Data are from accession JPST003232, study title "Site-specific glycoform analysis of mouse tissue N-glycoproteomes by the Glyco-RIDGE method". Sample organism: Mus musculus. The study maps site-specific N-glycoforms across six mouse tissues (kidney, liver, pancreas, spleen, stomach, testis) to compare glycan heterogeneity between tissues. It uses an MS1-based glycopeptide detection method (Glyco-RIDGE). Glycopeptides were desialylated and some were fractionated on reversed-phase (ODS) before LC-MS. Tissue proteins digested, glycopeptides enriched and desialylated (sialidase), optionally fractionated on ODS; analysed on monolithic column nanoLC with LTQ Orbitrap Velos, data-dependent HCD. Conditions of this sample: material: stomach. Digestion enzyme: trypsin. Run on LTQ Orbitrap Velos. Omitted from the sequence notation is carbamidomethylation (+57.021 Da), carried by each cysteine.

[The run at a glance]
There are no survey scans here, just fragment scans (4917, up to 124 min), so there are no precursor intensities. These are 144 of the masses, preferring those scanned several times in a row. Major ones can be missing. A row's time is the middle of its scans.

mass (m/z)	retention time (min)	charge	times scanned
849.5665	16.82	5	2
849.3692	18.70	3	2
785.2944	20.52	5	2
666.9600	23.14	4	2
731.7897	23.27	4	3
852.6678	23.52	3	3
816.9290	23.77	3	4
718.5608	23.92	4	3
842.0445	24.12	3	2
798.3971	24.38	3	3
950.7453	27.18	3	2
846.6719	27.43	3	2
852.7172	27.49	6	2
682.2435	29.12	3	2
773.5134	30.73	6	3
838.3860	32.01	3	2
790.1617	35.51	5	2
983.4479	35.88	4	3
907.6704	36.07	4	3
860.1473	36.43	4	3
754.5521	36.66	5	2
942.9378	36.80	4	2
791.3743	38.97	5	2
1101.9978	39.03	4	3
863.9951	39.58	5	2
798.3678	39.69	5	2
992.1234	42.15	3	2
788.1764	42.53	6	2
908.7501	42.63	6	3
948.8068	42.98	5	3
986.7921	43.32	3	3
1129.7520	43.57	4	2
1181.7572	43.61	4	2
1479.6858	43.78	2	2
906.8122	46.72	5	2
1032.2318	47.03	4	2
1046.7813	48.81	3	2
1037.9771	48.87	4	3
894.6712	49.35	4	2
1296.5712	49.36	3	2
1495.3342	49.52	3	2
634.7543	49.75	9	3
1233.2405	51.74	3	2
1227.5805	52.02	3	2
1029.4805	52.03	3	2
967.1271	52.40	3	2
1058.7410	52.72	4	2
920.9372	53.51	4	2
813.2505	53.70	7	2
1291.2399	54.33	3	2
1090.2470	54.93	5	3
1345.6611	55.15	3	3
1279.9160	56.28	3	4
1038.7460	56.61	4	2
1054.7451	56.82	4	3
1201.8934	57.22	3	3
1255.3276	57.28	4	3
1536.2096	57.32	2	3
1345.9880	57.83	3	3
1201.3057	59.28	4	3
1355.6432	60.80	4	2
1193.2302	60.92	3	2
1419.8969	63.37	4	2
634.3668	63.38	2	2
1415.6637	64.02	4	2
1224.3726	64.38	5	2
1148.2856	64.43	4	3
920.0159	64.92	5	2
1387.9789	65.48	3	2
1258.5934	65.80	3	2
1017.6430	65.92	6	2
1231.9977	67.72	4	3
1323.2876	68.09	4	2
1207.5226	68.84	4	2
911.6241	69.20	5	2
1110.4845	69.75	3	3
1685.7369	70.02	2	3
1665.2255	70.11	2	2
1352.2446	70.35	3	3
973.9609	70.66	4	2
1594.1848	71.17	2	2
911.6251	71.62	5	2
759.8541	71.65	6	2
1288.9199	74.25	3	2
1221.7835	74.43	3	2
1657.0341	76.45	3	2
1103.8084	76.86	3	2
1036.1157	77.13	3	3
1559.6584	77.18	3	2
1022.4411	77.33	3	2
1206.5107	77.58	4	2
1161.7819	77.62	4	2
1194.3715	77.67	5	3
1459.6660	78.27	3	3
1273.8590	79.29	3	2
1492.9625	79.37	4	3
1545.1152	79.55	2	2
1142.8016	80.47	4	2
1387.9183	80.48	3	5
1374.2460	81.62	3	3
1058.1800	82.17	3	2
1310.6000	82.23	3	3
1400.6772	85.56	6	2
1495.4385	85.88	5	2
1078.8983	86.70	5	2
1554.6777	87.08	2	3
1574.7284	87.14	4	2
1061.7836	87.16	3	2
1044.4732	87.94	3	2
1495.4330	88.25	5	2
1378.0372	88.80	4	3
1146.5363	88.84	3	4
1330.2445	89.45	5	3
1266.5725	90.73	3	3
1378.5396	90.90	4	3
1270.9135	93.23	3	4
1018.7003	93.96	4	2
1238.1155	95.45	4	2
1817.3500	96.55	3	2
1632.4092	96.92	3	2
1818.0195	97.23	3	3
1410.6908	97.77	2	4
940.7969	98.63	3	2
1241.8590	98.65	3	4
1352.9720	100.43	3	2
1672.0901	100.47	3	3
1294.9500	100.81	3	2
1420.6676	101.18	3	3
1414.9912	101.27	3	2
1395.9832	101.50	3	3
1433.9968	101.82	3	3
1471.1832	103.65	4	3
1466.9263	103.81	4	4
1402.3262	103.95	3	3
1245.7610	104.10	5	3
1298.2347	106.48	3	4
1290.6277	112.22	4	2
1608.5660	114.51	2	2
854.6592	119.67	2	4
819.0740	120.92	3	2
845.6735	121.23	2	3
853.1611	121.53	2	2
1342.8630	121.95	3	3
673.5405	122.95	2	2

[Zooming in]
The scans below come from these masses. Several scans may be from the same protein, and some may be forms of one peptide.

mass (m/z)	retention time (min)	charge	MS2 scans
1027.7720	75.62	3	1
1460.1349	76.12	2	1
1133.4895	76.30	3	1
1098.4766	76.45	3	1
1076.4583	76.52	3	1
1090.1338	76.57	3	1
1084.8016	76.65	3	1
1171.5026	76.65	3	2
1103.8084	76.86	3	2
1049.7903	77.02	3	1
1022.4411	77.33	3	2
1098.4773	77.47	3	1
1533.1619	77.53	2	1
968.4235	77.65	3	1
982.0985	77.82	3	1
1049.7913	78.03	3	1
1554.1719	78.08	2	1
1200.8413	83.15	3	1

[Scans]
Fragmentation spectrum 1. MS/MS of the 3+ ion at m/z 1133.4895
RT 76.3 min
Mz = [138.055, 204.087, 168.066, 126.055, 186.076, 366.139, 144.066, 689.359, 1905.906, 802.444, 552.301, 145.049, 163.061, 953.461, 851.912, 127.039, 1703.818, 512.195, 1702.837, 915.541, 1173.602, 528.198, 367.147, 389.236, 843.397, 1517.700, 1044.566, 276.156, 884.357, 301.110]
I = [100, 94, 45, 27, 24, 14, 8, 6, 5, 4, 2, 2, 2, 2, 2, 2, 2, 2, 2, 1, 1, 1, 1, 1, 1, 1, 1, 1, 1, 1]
Sequence: DNATQEEILHYLEK, glycosylated (about 1696 Da of glycan, composition uncertain) - 90%
Source protein: Prosaposin (Psap, Q61207)
Identified fragments:
- 138.055: HexNAc fragment oxonium
- 204.087: HexNAc oxonium
- 168.066: HexNAc-2H2O oxonium
- 186.076: HexNAc-H2O oxonium
- 366.139: HexHexNAc oxonium
- 144.066: HexNAc fragment oxonium
- 689.359: y5
- 1905.906: Y1
- 802.444: y6
- 552.301: y4
- 953.461: Y1²⁺
- 851.912: Y0²⁺
- 512.195: HexHexNAcFuc oxonium
- 1702.837: Y0
- 915.541: y7
- 1173.602: y9
- 528.198: Hex2HexNAc oxonium
- 389.236: y3
- 1044.566: y8
- 276.156: y2
- 884.357: b8-NH3
- 301.110: b3

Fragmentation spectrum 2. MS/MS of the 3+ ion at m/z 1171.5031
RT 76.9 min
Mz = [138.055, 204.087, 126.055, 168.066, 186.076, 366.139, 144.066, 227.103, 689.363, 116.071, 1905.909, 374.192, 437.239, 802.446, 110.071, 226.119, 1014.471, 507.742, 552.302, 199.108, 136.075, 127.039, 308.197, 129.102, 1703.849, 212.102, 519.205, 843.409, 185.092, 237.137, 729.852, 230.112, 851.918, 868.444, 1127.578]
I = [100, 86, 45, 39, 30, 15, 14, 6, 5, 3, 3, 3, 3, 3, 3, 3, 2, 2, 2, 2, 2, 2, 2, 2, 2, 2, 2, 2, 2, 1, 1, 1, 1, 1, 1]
Sequence: DNATQEEILHYLEK carrying about 1810 Da of N-glycan of unsettled composition - 90%
Source protein: Prosaposin (Psap, Q61207)
Identified fragments:
- 138.055: HexNAc fragment oxonium
- 204.087: HexNAc oxonium
- 168.066: HexNAc-2H2O oxonium
- 186.076: HexNAc-H2O oxonium
- 366.139: HexHexNAc oxonium
- 144.066: HexNAc fragment oxonium
- 689.363: y5
- 1905.909: Y1
- 802.446: y6
- 110.071: Imm-H
- 1014.471: b9
- 552.302: y4
- 136.075: Imm-Y
- 129.102: y1-H2O
- 212.102: int. TQ-H2O
- 230.112: int. TQ
- 851.918: Y0²⁺

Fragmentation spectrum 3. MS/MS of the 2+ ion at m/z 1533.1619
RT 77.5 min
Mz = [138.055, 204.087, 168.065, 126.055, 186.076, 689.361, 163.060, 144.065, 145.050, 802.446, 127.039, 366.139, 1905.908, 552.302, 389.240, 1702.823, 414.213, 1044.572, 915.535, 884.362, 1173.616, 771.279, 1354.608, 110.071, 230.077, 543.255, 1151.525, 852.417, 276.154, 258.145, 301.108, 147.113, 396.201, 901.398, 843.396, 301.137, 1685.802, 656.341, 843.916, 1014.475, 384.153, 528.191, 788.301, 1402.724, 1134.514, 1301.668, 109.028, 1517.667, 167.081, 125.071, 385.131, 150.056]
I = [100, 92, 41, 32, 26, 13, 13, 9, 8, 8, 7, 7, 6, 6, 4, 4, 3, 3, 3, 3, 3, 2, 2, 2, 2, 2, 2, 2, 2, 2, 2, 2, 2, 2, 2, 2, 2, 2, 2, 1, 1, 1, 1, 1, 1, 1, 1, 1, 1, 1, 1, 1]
Sequence: DNATQEEILHYLEK with an N-glycan of about 1362 Da, composition not settled - 90%
Source protein: Prosaposin (Psap, Q61207)
Identified fragments:
- 138.055: HexNAc fragment oxonium
- 204.087: HexNAc oxonium
- 168.065: HexNAc-2H2O oxonium
- 186.076: HexNAc-H2O oxonium
- 689.361: y5
- 144.065: HexNAc fragment oxonium
- 802.446: y6
- 366.139: HexHexNAc oxonium
- 1905.908: Y1
- 552.302: y4
- 389.240: y3
- 1702.823: Y0
- 414.213: int. LHY
- 1044.572: y8
- 915.535: y7
- 884.362: b8-NH3
- 1173.616: y9
- 771.279: b7-NH3
- 110.071: Imm-H
- 230.077: b2
- 543.255: int. HYLE
- 1151.525: b10
- 276.154: y2
- 258.145: y2-H2O
- 147.113: y1
- 901.398: b8
- 1014.475: b9
- 384.153: b4-H2O
- 528.191: Hex2HexNAc oxonium
- 788.301: b7
- 1402.724: y11
- 1134.514: b10-NH3
- 1301.668: y10
- 385.131: b4-NH3

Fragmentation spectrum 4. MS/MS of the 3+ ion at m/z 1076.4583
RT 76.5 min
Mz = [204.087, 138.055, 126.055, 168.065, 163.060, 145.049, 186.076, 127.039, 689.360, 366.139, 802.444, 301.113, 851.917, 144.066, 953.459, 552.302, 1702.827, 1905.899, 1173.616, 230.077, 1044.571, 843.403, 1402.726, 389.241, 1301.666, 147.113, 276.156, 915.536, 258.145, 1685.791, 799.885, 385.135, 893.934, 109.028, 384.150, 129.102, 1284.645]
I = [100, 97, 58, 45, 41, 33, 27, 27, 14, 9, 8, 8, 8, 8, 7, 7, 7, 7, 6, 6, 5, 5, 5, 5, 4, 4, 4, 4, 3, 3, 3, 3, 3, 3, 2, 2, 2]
Sequence: DNATQEEILHYLEK with an N-glycan of about 1525 Da, composition not settled - 90%
Source protein: Prosaposin (Psap, Q61207)
Identified fragments:
- 204.087: HexNAc oxonium
- 138.055: HexNAc fragment oxonium
- 168.065: HexNAc-2H2O oxonium
- 186.076: HexNAc-H2O oxonium
- 689.360: y5
- 366.139: HexHexNAc oxonium
- 802.444: y6
- 301.113: b3
- 851.917: Y0²⁺
- 144.066: HexNAc fragment oxonium
- 953.459: Y1²⁺
- 552.302: y4
- 1702.827: Y0
- 1905.899: Y1
- 1173.616: y9
- 230.077: b2
- 1044.571: y8
- 1402.726: y11
- 389.241: y3
- 1301.666: y10
- 147.113: y1
- 276.156: y2
- 915.536: y7
- 258.145: y2-H2O
- 385.135: b4-NH3
- 384.150: b4-H2O
- 129.102: y1-H2O
- 1284.645: y10-NH3

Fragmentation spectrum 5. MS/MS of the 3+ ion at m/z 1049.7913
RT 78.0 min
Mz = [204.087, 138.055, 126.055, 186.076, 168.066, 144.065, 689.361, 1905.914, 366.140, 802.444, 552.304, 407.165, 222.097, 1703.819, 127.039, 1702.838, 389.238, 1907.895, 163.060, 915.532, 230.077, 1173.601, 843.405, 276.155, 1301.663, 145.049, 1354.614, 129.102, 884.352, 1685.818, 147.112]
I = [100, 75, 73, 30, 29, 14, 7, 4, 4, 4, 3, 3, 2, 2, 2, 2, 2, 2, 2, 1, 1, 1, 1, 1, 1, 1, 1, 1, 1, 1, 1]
Sequence: DNATQEEILHYLEK with an N-glycan of about 1445 Da, composition not settled - 90%
Source protein: Prosaposin (Psap, Q61207)
Identified fragments:
- 204.087: HexNAc oxonium
- 138.055: HexNAc fragment oxonium
- 186.076: HexNAc-H2O oxonium
- 168.066: HexNAc-2H2O oxonium
- 144.065: HexNAc fragment oxonium
- 689.361: y5
- 1905.914: Y1
- 366.140: HexHexNAc oxonium
- 802.444: y6
- 552.304: y4
- 1702.838: Y0
- 389.238: y3
- 915.532: y7
- 230.077: b2
- 1173.601: y9
- 276.155: y2
- 1301.663: y10
- 129.102: y1-H2O
- 884.352: b8-NH3
- 147.112: y1

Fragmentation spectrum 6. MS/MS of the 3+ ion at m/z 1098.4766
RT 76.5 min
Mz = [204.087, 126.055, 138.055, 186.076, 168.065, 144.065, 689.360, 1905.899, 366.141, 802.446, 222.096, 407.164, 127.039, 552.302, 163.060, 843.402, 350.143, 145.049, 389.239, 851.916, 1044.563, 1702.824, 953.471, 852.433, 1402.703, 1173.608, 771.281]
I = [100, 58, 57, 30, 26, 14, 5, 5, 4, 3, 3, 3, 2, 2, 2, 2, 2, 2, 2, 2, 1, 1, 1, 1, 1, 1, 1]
Sequence: DNATQEEILHYLEK plus an N-glycan near 1591 Da; its composition is open - 90%
Source protein: Prosaposin (Psap, Q61207)
Identified fragments:
- 204.087: HexNAc oxonium
- 138.055: HexNAc fragment oxonium
- 186.076: HexNAc-H2O oxonium
- 168.065: HexNAc-2H2O oxonium
- 144.065: HexNAc fragment oxonium
- 689.360: y5
- 1905.899: Y1
- 366.141: HexHexNAc oxonium
- 802.446: y6
- 552.302: y4
- 389.239: y3
- 851.916: Y0²⁺
- 1044.563: y8
- 1702.824: Y0
- 953.471: Y1²⁺
- 1402.703: y11
- 1173.608: y9
- 771.281: b7-NH3

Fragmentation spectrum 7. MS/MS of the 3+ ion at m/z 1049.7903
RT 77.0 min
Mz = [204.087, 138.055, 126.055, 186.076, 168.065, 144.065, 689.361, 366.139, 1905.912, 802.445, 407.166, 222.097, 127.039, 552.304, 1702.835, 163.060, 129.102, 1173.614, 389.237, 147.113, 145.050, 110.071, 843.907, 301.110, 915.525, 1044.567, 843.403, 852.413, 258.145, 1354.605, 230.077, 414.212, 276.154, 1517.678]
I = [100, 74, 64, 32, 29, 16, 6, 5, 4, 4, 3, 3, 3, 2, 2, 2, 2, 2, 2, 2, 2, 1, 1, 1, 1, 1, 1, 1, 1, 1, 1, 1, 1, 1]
Sequence: DNATQEEILHYLEK, glycosylated (about 1445 Da of glycan, composition uncertain) - 90%
Source protein: Prosaposin (Psap, Q61207)
Identified fragments:
- 204.087: HexNAc oxonium
- 138.055: HexNAc fragment oxonium
- 186.076: HexNAc-H2O oxonium
- 168.065: HexNAc-2H2O oxonium
- 144.065: HexNAc fragment oxonium
- 689.361: y5
- 366.139: HexHexNAc oxonium
- 1905.912: Y1
- 802.445: y6
- 552.304: y4
- 1702.835: Y0
- 129.102: y1-H2O
- 1173.614: y9
- 389.237: y3
- 147.113: y1
- 110.071: Imm-H
- 301.110: b3
- 915.525: y7
- 1044.567: y8
- 258.145: y2-H2O
- 230.077: b2
- 414.212: int. LHY
- 276.154: y2

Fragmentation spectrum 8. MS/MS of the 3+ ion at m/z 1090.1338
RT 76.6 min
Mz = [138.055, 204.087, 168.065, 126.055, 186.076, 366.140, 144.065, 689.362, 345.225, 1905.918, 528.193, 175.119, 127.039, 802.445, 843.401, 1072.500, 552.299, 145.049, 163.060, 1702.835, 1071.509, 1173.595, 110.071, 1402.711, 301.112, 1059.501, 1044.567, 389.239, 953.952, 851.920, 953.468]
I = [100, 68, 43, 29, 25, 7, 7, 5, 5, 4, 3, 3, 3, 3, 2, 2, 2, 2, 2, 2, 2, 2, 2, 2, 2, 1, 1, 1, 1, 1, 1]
Sequence: DNATQEEILHYLEK with an N-glycan of about 1566 Da, composition not settled - 90%
Source protein: Prosaposin (Psap, Q61207)
Identified fragments:
- 138.055: HexNAc fragment oxonium
- 204.087: HexNAc oxonium
- 168.065: HexNAc-2H2O oxonium
- 186.076: HexNAc-H2O oxonium
- 366.140: HexHexNAc oxonium
- 144.065: HexNAc fragment oxonium
- 689.362: y5
- 1905.918: Y1
- 528.193: Hex2HexNAc oxonium
- 802.445: y6
- 552.299: y4
- 1702.835: Y0
- 1173.595: y9
- 110.071: Imm-H
- 1402.711: y11
- 301.112: b3
- 1044.567: y8
- 389.239: y3
- 851.920: Y0²⁺
- 953.468: Y1²⁺

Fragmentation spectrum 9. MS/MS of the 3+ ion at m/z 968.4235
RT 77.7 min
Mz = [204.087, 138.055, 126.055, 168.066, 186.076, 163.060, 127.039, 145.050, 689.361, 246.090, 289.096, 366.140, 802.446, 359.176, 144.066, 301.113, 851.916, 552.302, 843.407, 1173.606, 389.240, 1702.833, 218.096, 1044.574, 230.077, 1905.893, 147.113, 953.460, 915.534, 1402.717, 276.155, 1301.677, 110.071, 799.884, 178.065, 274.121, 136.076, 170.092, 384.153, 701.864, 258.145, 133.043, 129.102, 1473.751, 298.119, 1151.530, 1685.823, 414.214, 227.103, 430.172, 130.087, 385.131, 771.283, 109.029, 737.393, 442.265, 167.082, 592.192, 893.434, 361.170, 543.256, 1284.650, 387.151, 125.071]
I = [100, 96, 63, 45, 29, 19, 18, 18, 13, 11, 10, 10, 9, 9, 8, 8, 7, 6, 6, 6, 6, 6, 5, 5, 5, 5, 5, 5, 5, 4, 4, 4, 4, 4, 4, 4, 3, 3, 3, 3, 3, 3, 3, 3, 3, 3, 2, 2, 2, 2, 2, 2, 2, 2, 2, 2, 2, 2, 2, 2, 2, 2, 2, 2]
Sequence: DNATQEEILHYLEK carrying about 1200 Da of N-glycan of unsettled composition - 90%
Source protein: Prosaposin (Psap, Q61207)
Identified fragments:
- 204.087: HexNAc oxonium
- 138.055: HexNAc fragment oxonium
- 168.066: HexNAc-2H2O oxonium
- 186.076: HexNAc-H2O oxonium
- 689.361: y5
- 366.140: HexHexNAc oxonium
- 802.446: y6
- 144.066: HexNAc fragment oxonium
- 301.113: b3
- 851.916: Y0²⁺
- 552.302: y4
- 1173.606: y9
- 389.240: y3
- 1702.833: Y0
- 1044.574: y8
- 230.077: b2
- 1905.893: Y1
- 147.113: y1
- 953.460: Y1²⁺
- 915.534: y7
- 1402.717: y11
- 276.155: y2
- 1301.677: y10
- 110.071: Imm-H
- 136.076: Imm-Y
- 384.153: b4-H2O
- 701.864: y11²⁺
- 258.145: y2-H2O
- 129.102: y1-H2O
- 1473.751: y12
- 1151.530: b10
- 414.214: int. LHY
- 130.087: y1-NH3
- 385.131: b4-NH3
- 771.283: b7-NH3
- 543.256: int. HYLE
- 1284.650: y10-NH3
- 387.151: int. QEE

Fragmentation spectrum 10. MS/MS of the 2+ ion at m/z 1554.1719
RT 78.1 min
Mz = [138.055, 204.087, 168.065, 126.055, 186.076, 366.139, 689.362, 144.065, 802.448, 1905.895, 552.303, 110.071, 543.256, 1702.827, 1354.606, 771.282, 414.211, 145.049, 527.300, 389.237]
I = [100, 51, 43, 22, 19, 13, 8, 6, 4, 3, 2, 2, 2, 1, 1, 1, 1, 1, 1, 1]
Sequence: DNATQEEILHYLEK, glycosylated (about 1404 Da of glycan, composition uncertain), taking the precursor as the M+1 isotope peak - 90%
Source protein: Prosaposin (Psap, Q61207)
Identified fragments:
- 138.055: HexNAc fragment oxonium
- 204.087: HexNAc oxonium
- 168.065: HexNAc-2H2O oxonium
- 186.076: HexNAc-H2O oxonium
- 366.139: HexHexNAc oxonium
- 689.362: y5
- 144.065: HexNAc fragment oxonium
- 802.448: y6
- 1905.895: Y1
- 552.303: y4
- 110.071: Imm-H
- 543.256: int. HYLE
- 1702.827: Y0
- 771.282: b7-NH3
- 414.211: int. LHY
- 527.300: int. ILHY
- 389.237: y3

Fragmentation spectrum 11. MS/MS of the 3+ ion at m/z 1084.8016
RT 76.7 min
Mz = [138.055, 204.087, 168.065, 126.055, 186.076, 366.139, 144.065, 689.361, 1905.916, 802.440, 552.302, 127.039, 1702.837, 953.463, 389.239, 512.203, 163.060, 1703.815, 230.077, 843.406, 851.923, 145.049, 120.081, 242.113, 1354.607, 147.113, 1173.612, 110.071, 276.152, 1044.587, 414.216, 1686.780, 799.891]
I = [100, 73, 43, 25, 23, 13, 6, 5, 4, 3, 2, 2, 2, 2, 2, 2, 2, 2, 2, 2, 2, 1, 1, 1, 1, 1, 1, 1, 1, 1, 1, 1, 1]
Sequence: DNATQEEILHYLEK carrying about 1550 Da of N-glycan of unsettled composition - 90%
Source protein: Prosaposin (Psap, Q61207)
Identified fragments:
- 138.055: HexNAc fragment oxonium
- 204.087: HexNAc oxonium
- 168.065: HexNAc-2H2O oxonium
- 186.076: HexNAc-H2O oxonium
- 366.139: HexHexNAc oxonium
- 144.065: HexNAc fragment oxonium
- 689.361: y5
- 1905.916: Y1
- 802.440: y6
- 552.302: y4
- 1702.837: Y0
- 953.463: Y1²⁺
- 389.239: y3
- 230.077: b2
- 851.923: Y0²⁺
- 147.113: y1
- 1173.612: y9
- 110.071: Imm-H
- 276.152: y2
- 414.216: int. LHY

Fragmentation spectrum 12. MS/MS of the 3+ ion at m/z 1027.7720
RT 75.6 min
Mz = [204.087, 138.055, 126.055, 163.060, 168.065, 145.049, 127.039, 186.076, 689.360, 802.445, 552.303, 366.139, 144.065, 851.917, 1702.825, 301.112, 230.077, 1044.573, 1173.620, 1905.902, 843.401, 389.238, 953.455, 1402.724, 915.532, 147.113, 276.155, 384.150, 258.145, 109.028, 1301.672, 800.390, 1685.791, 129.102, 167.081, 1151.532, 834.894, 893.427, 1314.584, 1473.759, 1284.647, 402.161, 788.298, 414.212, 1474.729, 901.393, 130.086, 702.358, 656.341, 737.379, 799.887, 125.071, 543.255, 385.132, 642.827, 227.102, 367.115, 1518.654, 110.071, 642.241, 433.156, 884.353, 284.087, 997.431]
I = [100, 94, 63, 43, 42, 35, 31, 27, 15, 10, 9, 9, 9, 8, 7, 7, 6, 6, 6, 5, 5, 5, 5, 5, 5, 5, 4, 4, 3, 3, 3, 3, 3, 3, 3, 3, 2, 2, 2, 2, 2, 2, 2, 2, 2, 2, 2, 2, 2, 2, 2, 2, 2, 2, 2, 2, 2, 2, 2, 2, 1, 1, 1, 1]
Sequence: DN[Glycan:HexNAc2Hex6]ATQEEILHYLEK - 90%
Source protein: Prosaposin (Psap, Q61207)
Identified fragments:
- 204.087: HexNAc oxonium
- 138.055: HexNAc fragment oxonium
- 168.065: HexNAc-2H2O oxonium
- 186.076: HexNAc-H2O oxonium
- 689.360: y5
- 802.445: y6
- 552.303: y4
- 366.139: HexHexNAc oxonium
- 144.065: HexNAc fragment oxonium
- 851.917: Y0²⁺
- 1702.825: Y0
- 301.112: b3
- 230.077: b2
- 1044.573: y8
- 1173.620: y9
- 1905.902: Y1
- 389.238: y3
- 953.455: Y1²⁺
- 1402.724: y11
- 915.532: y7
- 147.113: y1
- 276.155: y2
- 384.150: b4-H2O
- 258.145: y2-H2O
- 1301.672: y10
- 129.102: y1-H2O
- 1151.532: b10
- 1314.584: b11
- 1473.759: y12
- 1284.647: y10-NH3
- 402.161: b4
- 788.298: b7
- 414.212: int. LHY
- 901.393: b8
- 130.086: y1-NH3
- 737.379: y12²⁺
- 543.255: int. HYLE
- 385.132: b4-NH3
- 642.827: y10-NH3²⁺
- 110.071: Imm-H
- 642.241: b6-NH3
- 884.353: b8-NH3
- 284.087: b3-NH3

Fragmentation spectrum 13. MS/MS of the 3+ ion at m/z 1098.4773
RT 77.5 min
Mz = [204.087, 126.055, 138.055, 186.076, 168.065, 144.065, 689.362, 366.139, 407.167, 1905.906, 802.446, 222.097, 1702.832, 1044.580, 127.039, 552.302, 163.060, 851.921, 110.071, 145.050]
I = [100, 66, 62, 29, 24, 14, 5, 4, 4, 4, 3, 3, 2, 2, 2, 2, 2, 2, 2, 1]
Sequence: DNATQEEILHYLEK carrying about 1591 Da of N-glycan of unsettled composition - 90%
Source protein: Prosaposin (Psap, Q61207)
Identified fragments:
- 204.087: HexNAc oxonium
- 138.055: HexNAc fragment oxonium
- 186.076: HexNAc-H2O oxonium
- 168.065: HexNAc-2H2O oxonium
- 144.065: HexNAc fragment oxonium
- 689.362: y5
- 366.139: HexHexNAc oxonium
- 1905.906: Y1
- 802.446: y6
- 1702.832: Y0
- 1044.580: y8
- 552.302: y4
- 851.921: Y0²⁺
- 110.071: Imm-H

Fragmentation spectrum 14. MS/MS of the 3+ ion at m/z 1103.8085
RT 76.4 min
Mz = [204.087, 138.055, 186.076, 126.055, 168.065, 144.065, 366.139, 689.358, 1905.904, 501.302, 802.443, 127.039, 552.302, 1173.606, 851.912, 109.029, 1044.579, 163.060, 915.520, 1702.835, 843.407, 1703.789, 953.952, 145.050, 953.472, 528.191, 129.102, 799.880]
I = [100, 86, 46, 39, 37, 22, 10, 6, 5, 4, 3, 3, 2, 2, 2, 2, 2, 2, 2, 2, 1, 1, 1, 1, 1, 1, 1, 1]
Sequence: DNATQEEILHYLEK carrying about 1607 Da of N-glycan of unsettled composition - 90%
Source protein: Prosaposin (Psap, Q61207)
Identified fragments:
- 204.087: HexNAc oxonium
- 138.055: HexNAc fragment oxonium
- 186.076: HexNAc-H2O oxonium
- 168.065: HexNAc-2H2O oxonium
- 144.065: HexNAc fragment oxonium
- 366.139: HexHexNAc oxonium
- 689.358: y5
- 1905.904: Y1
- 802.443: y6
- 552.302: y4
- 1173.606: y9
- 851.912: Y0²⁺
- 1044.579: y8
- 915.520: y7
- 1702.835: Y0
- 953.472: Y1²⁺
- 528.191: Hex2HexNAc oxonium
- 129.102: y1-H2O

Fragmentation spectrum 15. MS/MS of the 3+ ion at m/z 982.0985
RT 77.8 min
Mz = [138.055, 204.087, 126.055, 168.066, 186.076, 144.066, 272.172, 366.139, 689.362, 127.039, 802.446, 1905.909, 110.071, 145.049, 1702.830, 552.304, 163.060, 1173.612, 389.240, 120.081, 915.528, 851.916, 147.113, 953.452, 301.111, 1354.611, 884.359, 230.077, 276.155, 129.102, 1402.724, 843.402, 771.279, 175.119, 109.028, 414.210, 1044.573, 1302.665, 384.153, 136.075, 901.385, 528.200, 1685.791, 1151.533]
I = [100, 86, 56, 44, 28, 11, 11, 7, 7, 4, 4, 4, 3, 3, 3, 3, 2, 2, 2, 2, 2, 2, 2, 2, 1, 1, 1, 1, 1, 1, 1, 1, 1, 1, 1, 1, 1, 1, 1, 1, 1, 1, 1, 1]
Sequence: DNATQEEILHYLEK plus an N-glycan near 1241 Da; its composition is open - 90%
Source protein: Prosaposin (Psap, Q61207)
Identified fragments:
- 138.055: HexNAc fragment oxonium
- 204.087: HexNAc oxonium
- 168.066: HexNAc-2H2O oxonium
- 186.076: HexNAc-H2O oxonium
- 144.066: HexNAc fragment oxonium
- 366.139: HexHexNAc oxonium
- 689.362: y5
- 802.446: y6
- 1905.909: Y1
- 110.071: Imm-H
- 1702.830: Y0
- 552.304: y4
- 1173.612: y9
- 389.240: y3
- 915.528: y7
- 851.916: Y0²⁺
- 147.113: y1
- 953.452: Y1²⁺
- 301.111: b3
- 884.359: b8-NH3
- 230.077: b2
- 276.155: y2
- 129.102: y1-H2O
- 1402.724: y11
- 771.279: b7-NH3
- 414.210: int. LHY
- 1044.573: y8
- 384.153: b4-H2O
- 136.075: Imm-Y
- 901.385: b8
- 1151.533: b10

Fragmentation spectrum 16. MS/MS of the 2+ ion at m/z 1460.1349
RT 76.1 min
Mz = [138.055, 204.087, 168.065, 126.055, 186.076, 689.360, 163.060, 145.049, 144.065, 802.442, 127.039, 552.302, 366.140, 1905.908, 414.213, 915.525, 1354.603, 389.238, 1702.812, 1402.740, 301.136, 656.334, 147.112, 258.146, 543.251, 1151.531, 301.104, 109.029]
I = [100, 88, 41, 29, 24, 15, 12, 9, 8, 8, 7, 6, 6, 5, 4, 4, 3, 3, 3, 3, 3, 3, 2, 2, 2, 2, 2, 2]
Sequence: DN[Glycan:HexNAc2Hex5]ATQEEILHYLEK - 90%
Source protein: Prosaposin (Psap, Q61207)
Identified fragments:
- 138.055: HexNAc fragment oxonium
- 204.087: HexNAc oxonium
- 168.065: HexNAc-2H2O oxonium
- 186.076: HexNAc-H2O oxonium
- 689.360: y5
- 144.065: HexNAc fragment oxonium
- 802.442: y6
- 552.302: y4
- 366.140: HexHexNAc oxonium
- 1905.908: Y1
- 414.213: int. LHY
- 915.525: y7
- 389.238: y3
- 1702.812: Y0
- 147.112: y1
- 258.146: y2-H2O
- 543.251: int. HYLE
- 1151.531: b10

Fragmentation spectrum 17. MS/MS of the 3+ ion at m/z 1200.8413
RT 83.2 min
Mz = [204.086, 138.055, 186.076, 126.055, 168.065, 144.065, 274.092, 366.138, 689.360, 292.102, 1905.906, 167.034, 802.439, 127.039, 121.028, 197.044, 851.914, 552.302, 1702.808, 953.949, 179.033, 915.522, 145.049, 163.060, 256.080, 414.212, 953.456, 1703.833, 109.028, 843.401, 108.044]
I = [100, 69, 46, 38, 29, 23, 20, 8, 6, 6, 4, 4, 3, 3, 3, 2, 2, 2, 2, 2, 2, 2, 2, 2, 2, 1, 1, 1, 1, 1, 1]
Sequence: DNATQEEILHYLEK carrying about 1898 Da of N-glycan of unsettled composition - 90%
Source protein: Prosaposin (Psap, Q61207)
Identified fragments:
- 204.086: HexNAc oxonium
- 138.055: HexNAc fragment oxonium
- 186.076: HexNAc-H2O oxonium
- 168.065: HexNAc-2H2O oxonium
- 144.065: HexNAc fragment oxonium
- 274.092: NeuAc-H2O oxonium
- 366.138: HexHexNAc oxonium
- 689.360: y5
- 292.102: NeuAc oxonium
- 1905.906: Y1
- 802.439: y6
- 851.914: Y0²⁺
- 552.302: y4
- 1702.808: Y0
- 915.522: y7
- 414.212: int. LHY
- 953.456: Y1²⁺

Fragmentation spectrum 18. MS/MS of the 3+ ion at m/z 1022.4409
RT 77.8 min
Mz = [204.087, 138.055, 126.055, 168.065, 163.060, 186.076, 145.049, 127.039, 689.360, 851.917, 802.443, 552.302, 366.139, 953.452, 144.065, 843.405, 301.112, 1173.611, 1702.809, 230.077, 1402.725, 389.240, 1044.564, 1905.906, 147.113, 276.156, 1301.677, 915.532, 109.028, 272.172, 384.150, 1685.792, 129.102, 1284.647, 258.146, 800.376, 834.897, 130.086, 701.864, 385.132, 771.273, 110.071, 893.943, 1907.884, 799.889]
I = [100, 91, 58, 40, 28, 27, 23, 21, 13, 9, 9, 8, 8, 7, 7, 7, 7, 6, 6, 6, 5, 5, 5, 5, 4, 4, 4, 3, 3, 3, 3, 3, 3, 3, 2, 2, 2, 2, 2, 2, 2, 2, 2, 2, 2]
Sequence: DNATQEEILHYLEK carrying about 1362 Da of N-glycan of unsettled composition - 90%
Source protein: Prosaposin (Psap, Q61207)
Identified fragments:
- 204.087: HexNAc oxonium
- 138.055: HexNAc fragment oxonium
- 168.065: HexNAc-2H2O oxonium
- 186.076: HexNAc-H2O oxonium
- 689.360: y5
- 851.917: Y0²⁺
- 802.443: y6
- 552.302: y4
- 366.139: HexHexNAc oxonium
- 953.452: Y1²⁺
- 144.065: HexNAc fragment oxonium
- 301.112: b3
- 1173.611: y9
- 1702.809: Y0
- 230.077: b2
- 1402.725: y11
- 389.240: y3
- 1044.564: y8
- 1905.906: Y1
- 147.113: y1
- 276.156: y2
- 1301.677: y10
- 915.532: y7
- 384.150: b4-H2O
- 129.102: y1-H2O
- 1284.647: y10-NH3
- 258.146: y2-H2O
- 130.086: y1-NH3
- 701.864: y11²⁺
- 385.132: b4-NH3
- 771.273: b7-NH3
- 110.071: Imm-H

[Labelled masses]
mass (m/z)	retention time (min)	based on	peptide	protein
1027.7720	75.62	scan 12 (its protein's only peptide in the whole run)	DN[Glycan:HexNAc2Hex6]ATQEEILHYLEK	Psap (rests on one peptide)
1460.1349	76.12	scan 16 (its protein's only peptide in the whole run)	DN[Glycan:HexNAc2Hex5]ATQEEILHYLEK	Psap (rests on one peptide)
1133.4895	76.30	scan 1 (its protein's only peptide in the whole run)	DNATQEEILHYLEK with an N-glycan of about 1696 Da, composition not settled	Psap (rests on one peptide)
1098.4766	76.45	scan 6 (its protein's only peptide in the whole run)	DNATQEEILHYLEK carrying about 1591 Da of N-glycan of unsettled composition	Psap (rests on one peptide)
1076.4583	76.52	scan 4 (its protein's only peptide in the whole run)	DNATQEEILHYLEK with an N-glycan of about 1525 Da, composition not settled	Psap (rests on one peptide)
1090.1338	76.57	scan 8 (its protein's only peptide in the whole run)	DNATQEEILHYLEK with an N-glycan of about 1566 Da, composition not settled	Psap (rests on one peptide)
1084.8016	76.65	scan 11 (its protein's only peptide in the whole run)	DNATQEEILHYLEK with an N-glycan of about 1550 Da, composition not settled	Psap (rests on one peptide)
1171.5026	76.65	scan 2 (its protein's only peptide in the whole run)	DNATQEEILHYLEK plus an N-glycan near 1810 Da; its composition is open	Psap (rests on one peptide)
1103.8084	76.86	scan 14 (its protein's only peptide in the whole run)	DNATQEEILHYLEK, glycosylated (about 1607 Da of glycan, composition uncertain)	Psap (rests on one peptide)
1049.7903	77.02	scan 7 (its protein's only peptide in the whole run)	DNATQEEILHYLEK with an N-glycan of about 1445 Da, composition not settled	Psap (rests on one peptide)
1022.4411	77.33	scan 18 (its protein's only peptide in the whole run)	DNATQEEILHYLEK with an N-glycan of about 1362 Da, composition not settled	Psap (rests on one peptide)
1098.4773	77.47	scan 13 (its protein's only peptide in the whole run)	DNATQEEILHYLEK plus an N-glycan near 1591 Da; its composition is open	Psap (rests on one peptide)
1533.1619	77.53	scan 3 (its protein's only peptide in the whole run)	DNATQEEILHYLEK carrying about 1362 Da of N-glycan of unsettled composition	Psap (rests on one peptide)
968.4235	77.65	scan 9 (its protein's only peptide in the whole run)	DNATQEEILHYLEK plus an N-glycan near 1200 Da; its composition is open	Psap (rests on one peptide)
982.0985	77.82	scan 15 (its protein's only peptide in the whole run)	DNATQEEILHYLEK carrying about 1241 Da of N-glycan of unsettled composition	Psap (rests on one peptide)
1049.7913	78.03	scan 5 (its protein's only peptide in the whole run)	DNATQEEILHYLEK carrying about 1445 Da of N-glycan of unsettled composition	Psap (rests on one peptide)
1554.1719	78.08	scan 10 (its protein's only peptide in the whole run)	DNATQEEILHYLEK with an N-glycan of about 1404 Da, composition not settled, taking the precursor as the M+1 isotope peak	Psap (rests on one peptide)
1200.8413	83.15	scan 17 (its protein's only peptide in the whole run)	DNATQEEILHYLEK carrying about 1898 Da of N-glycan of unsettled composition	Psap (rests on one peptide)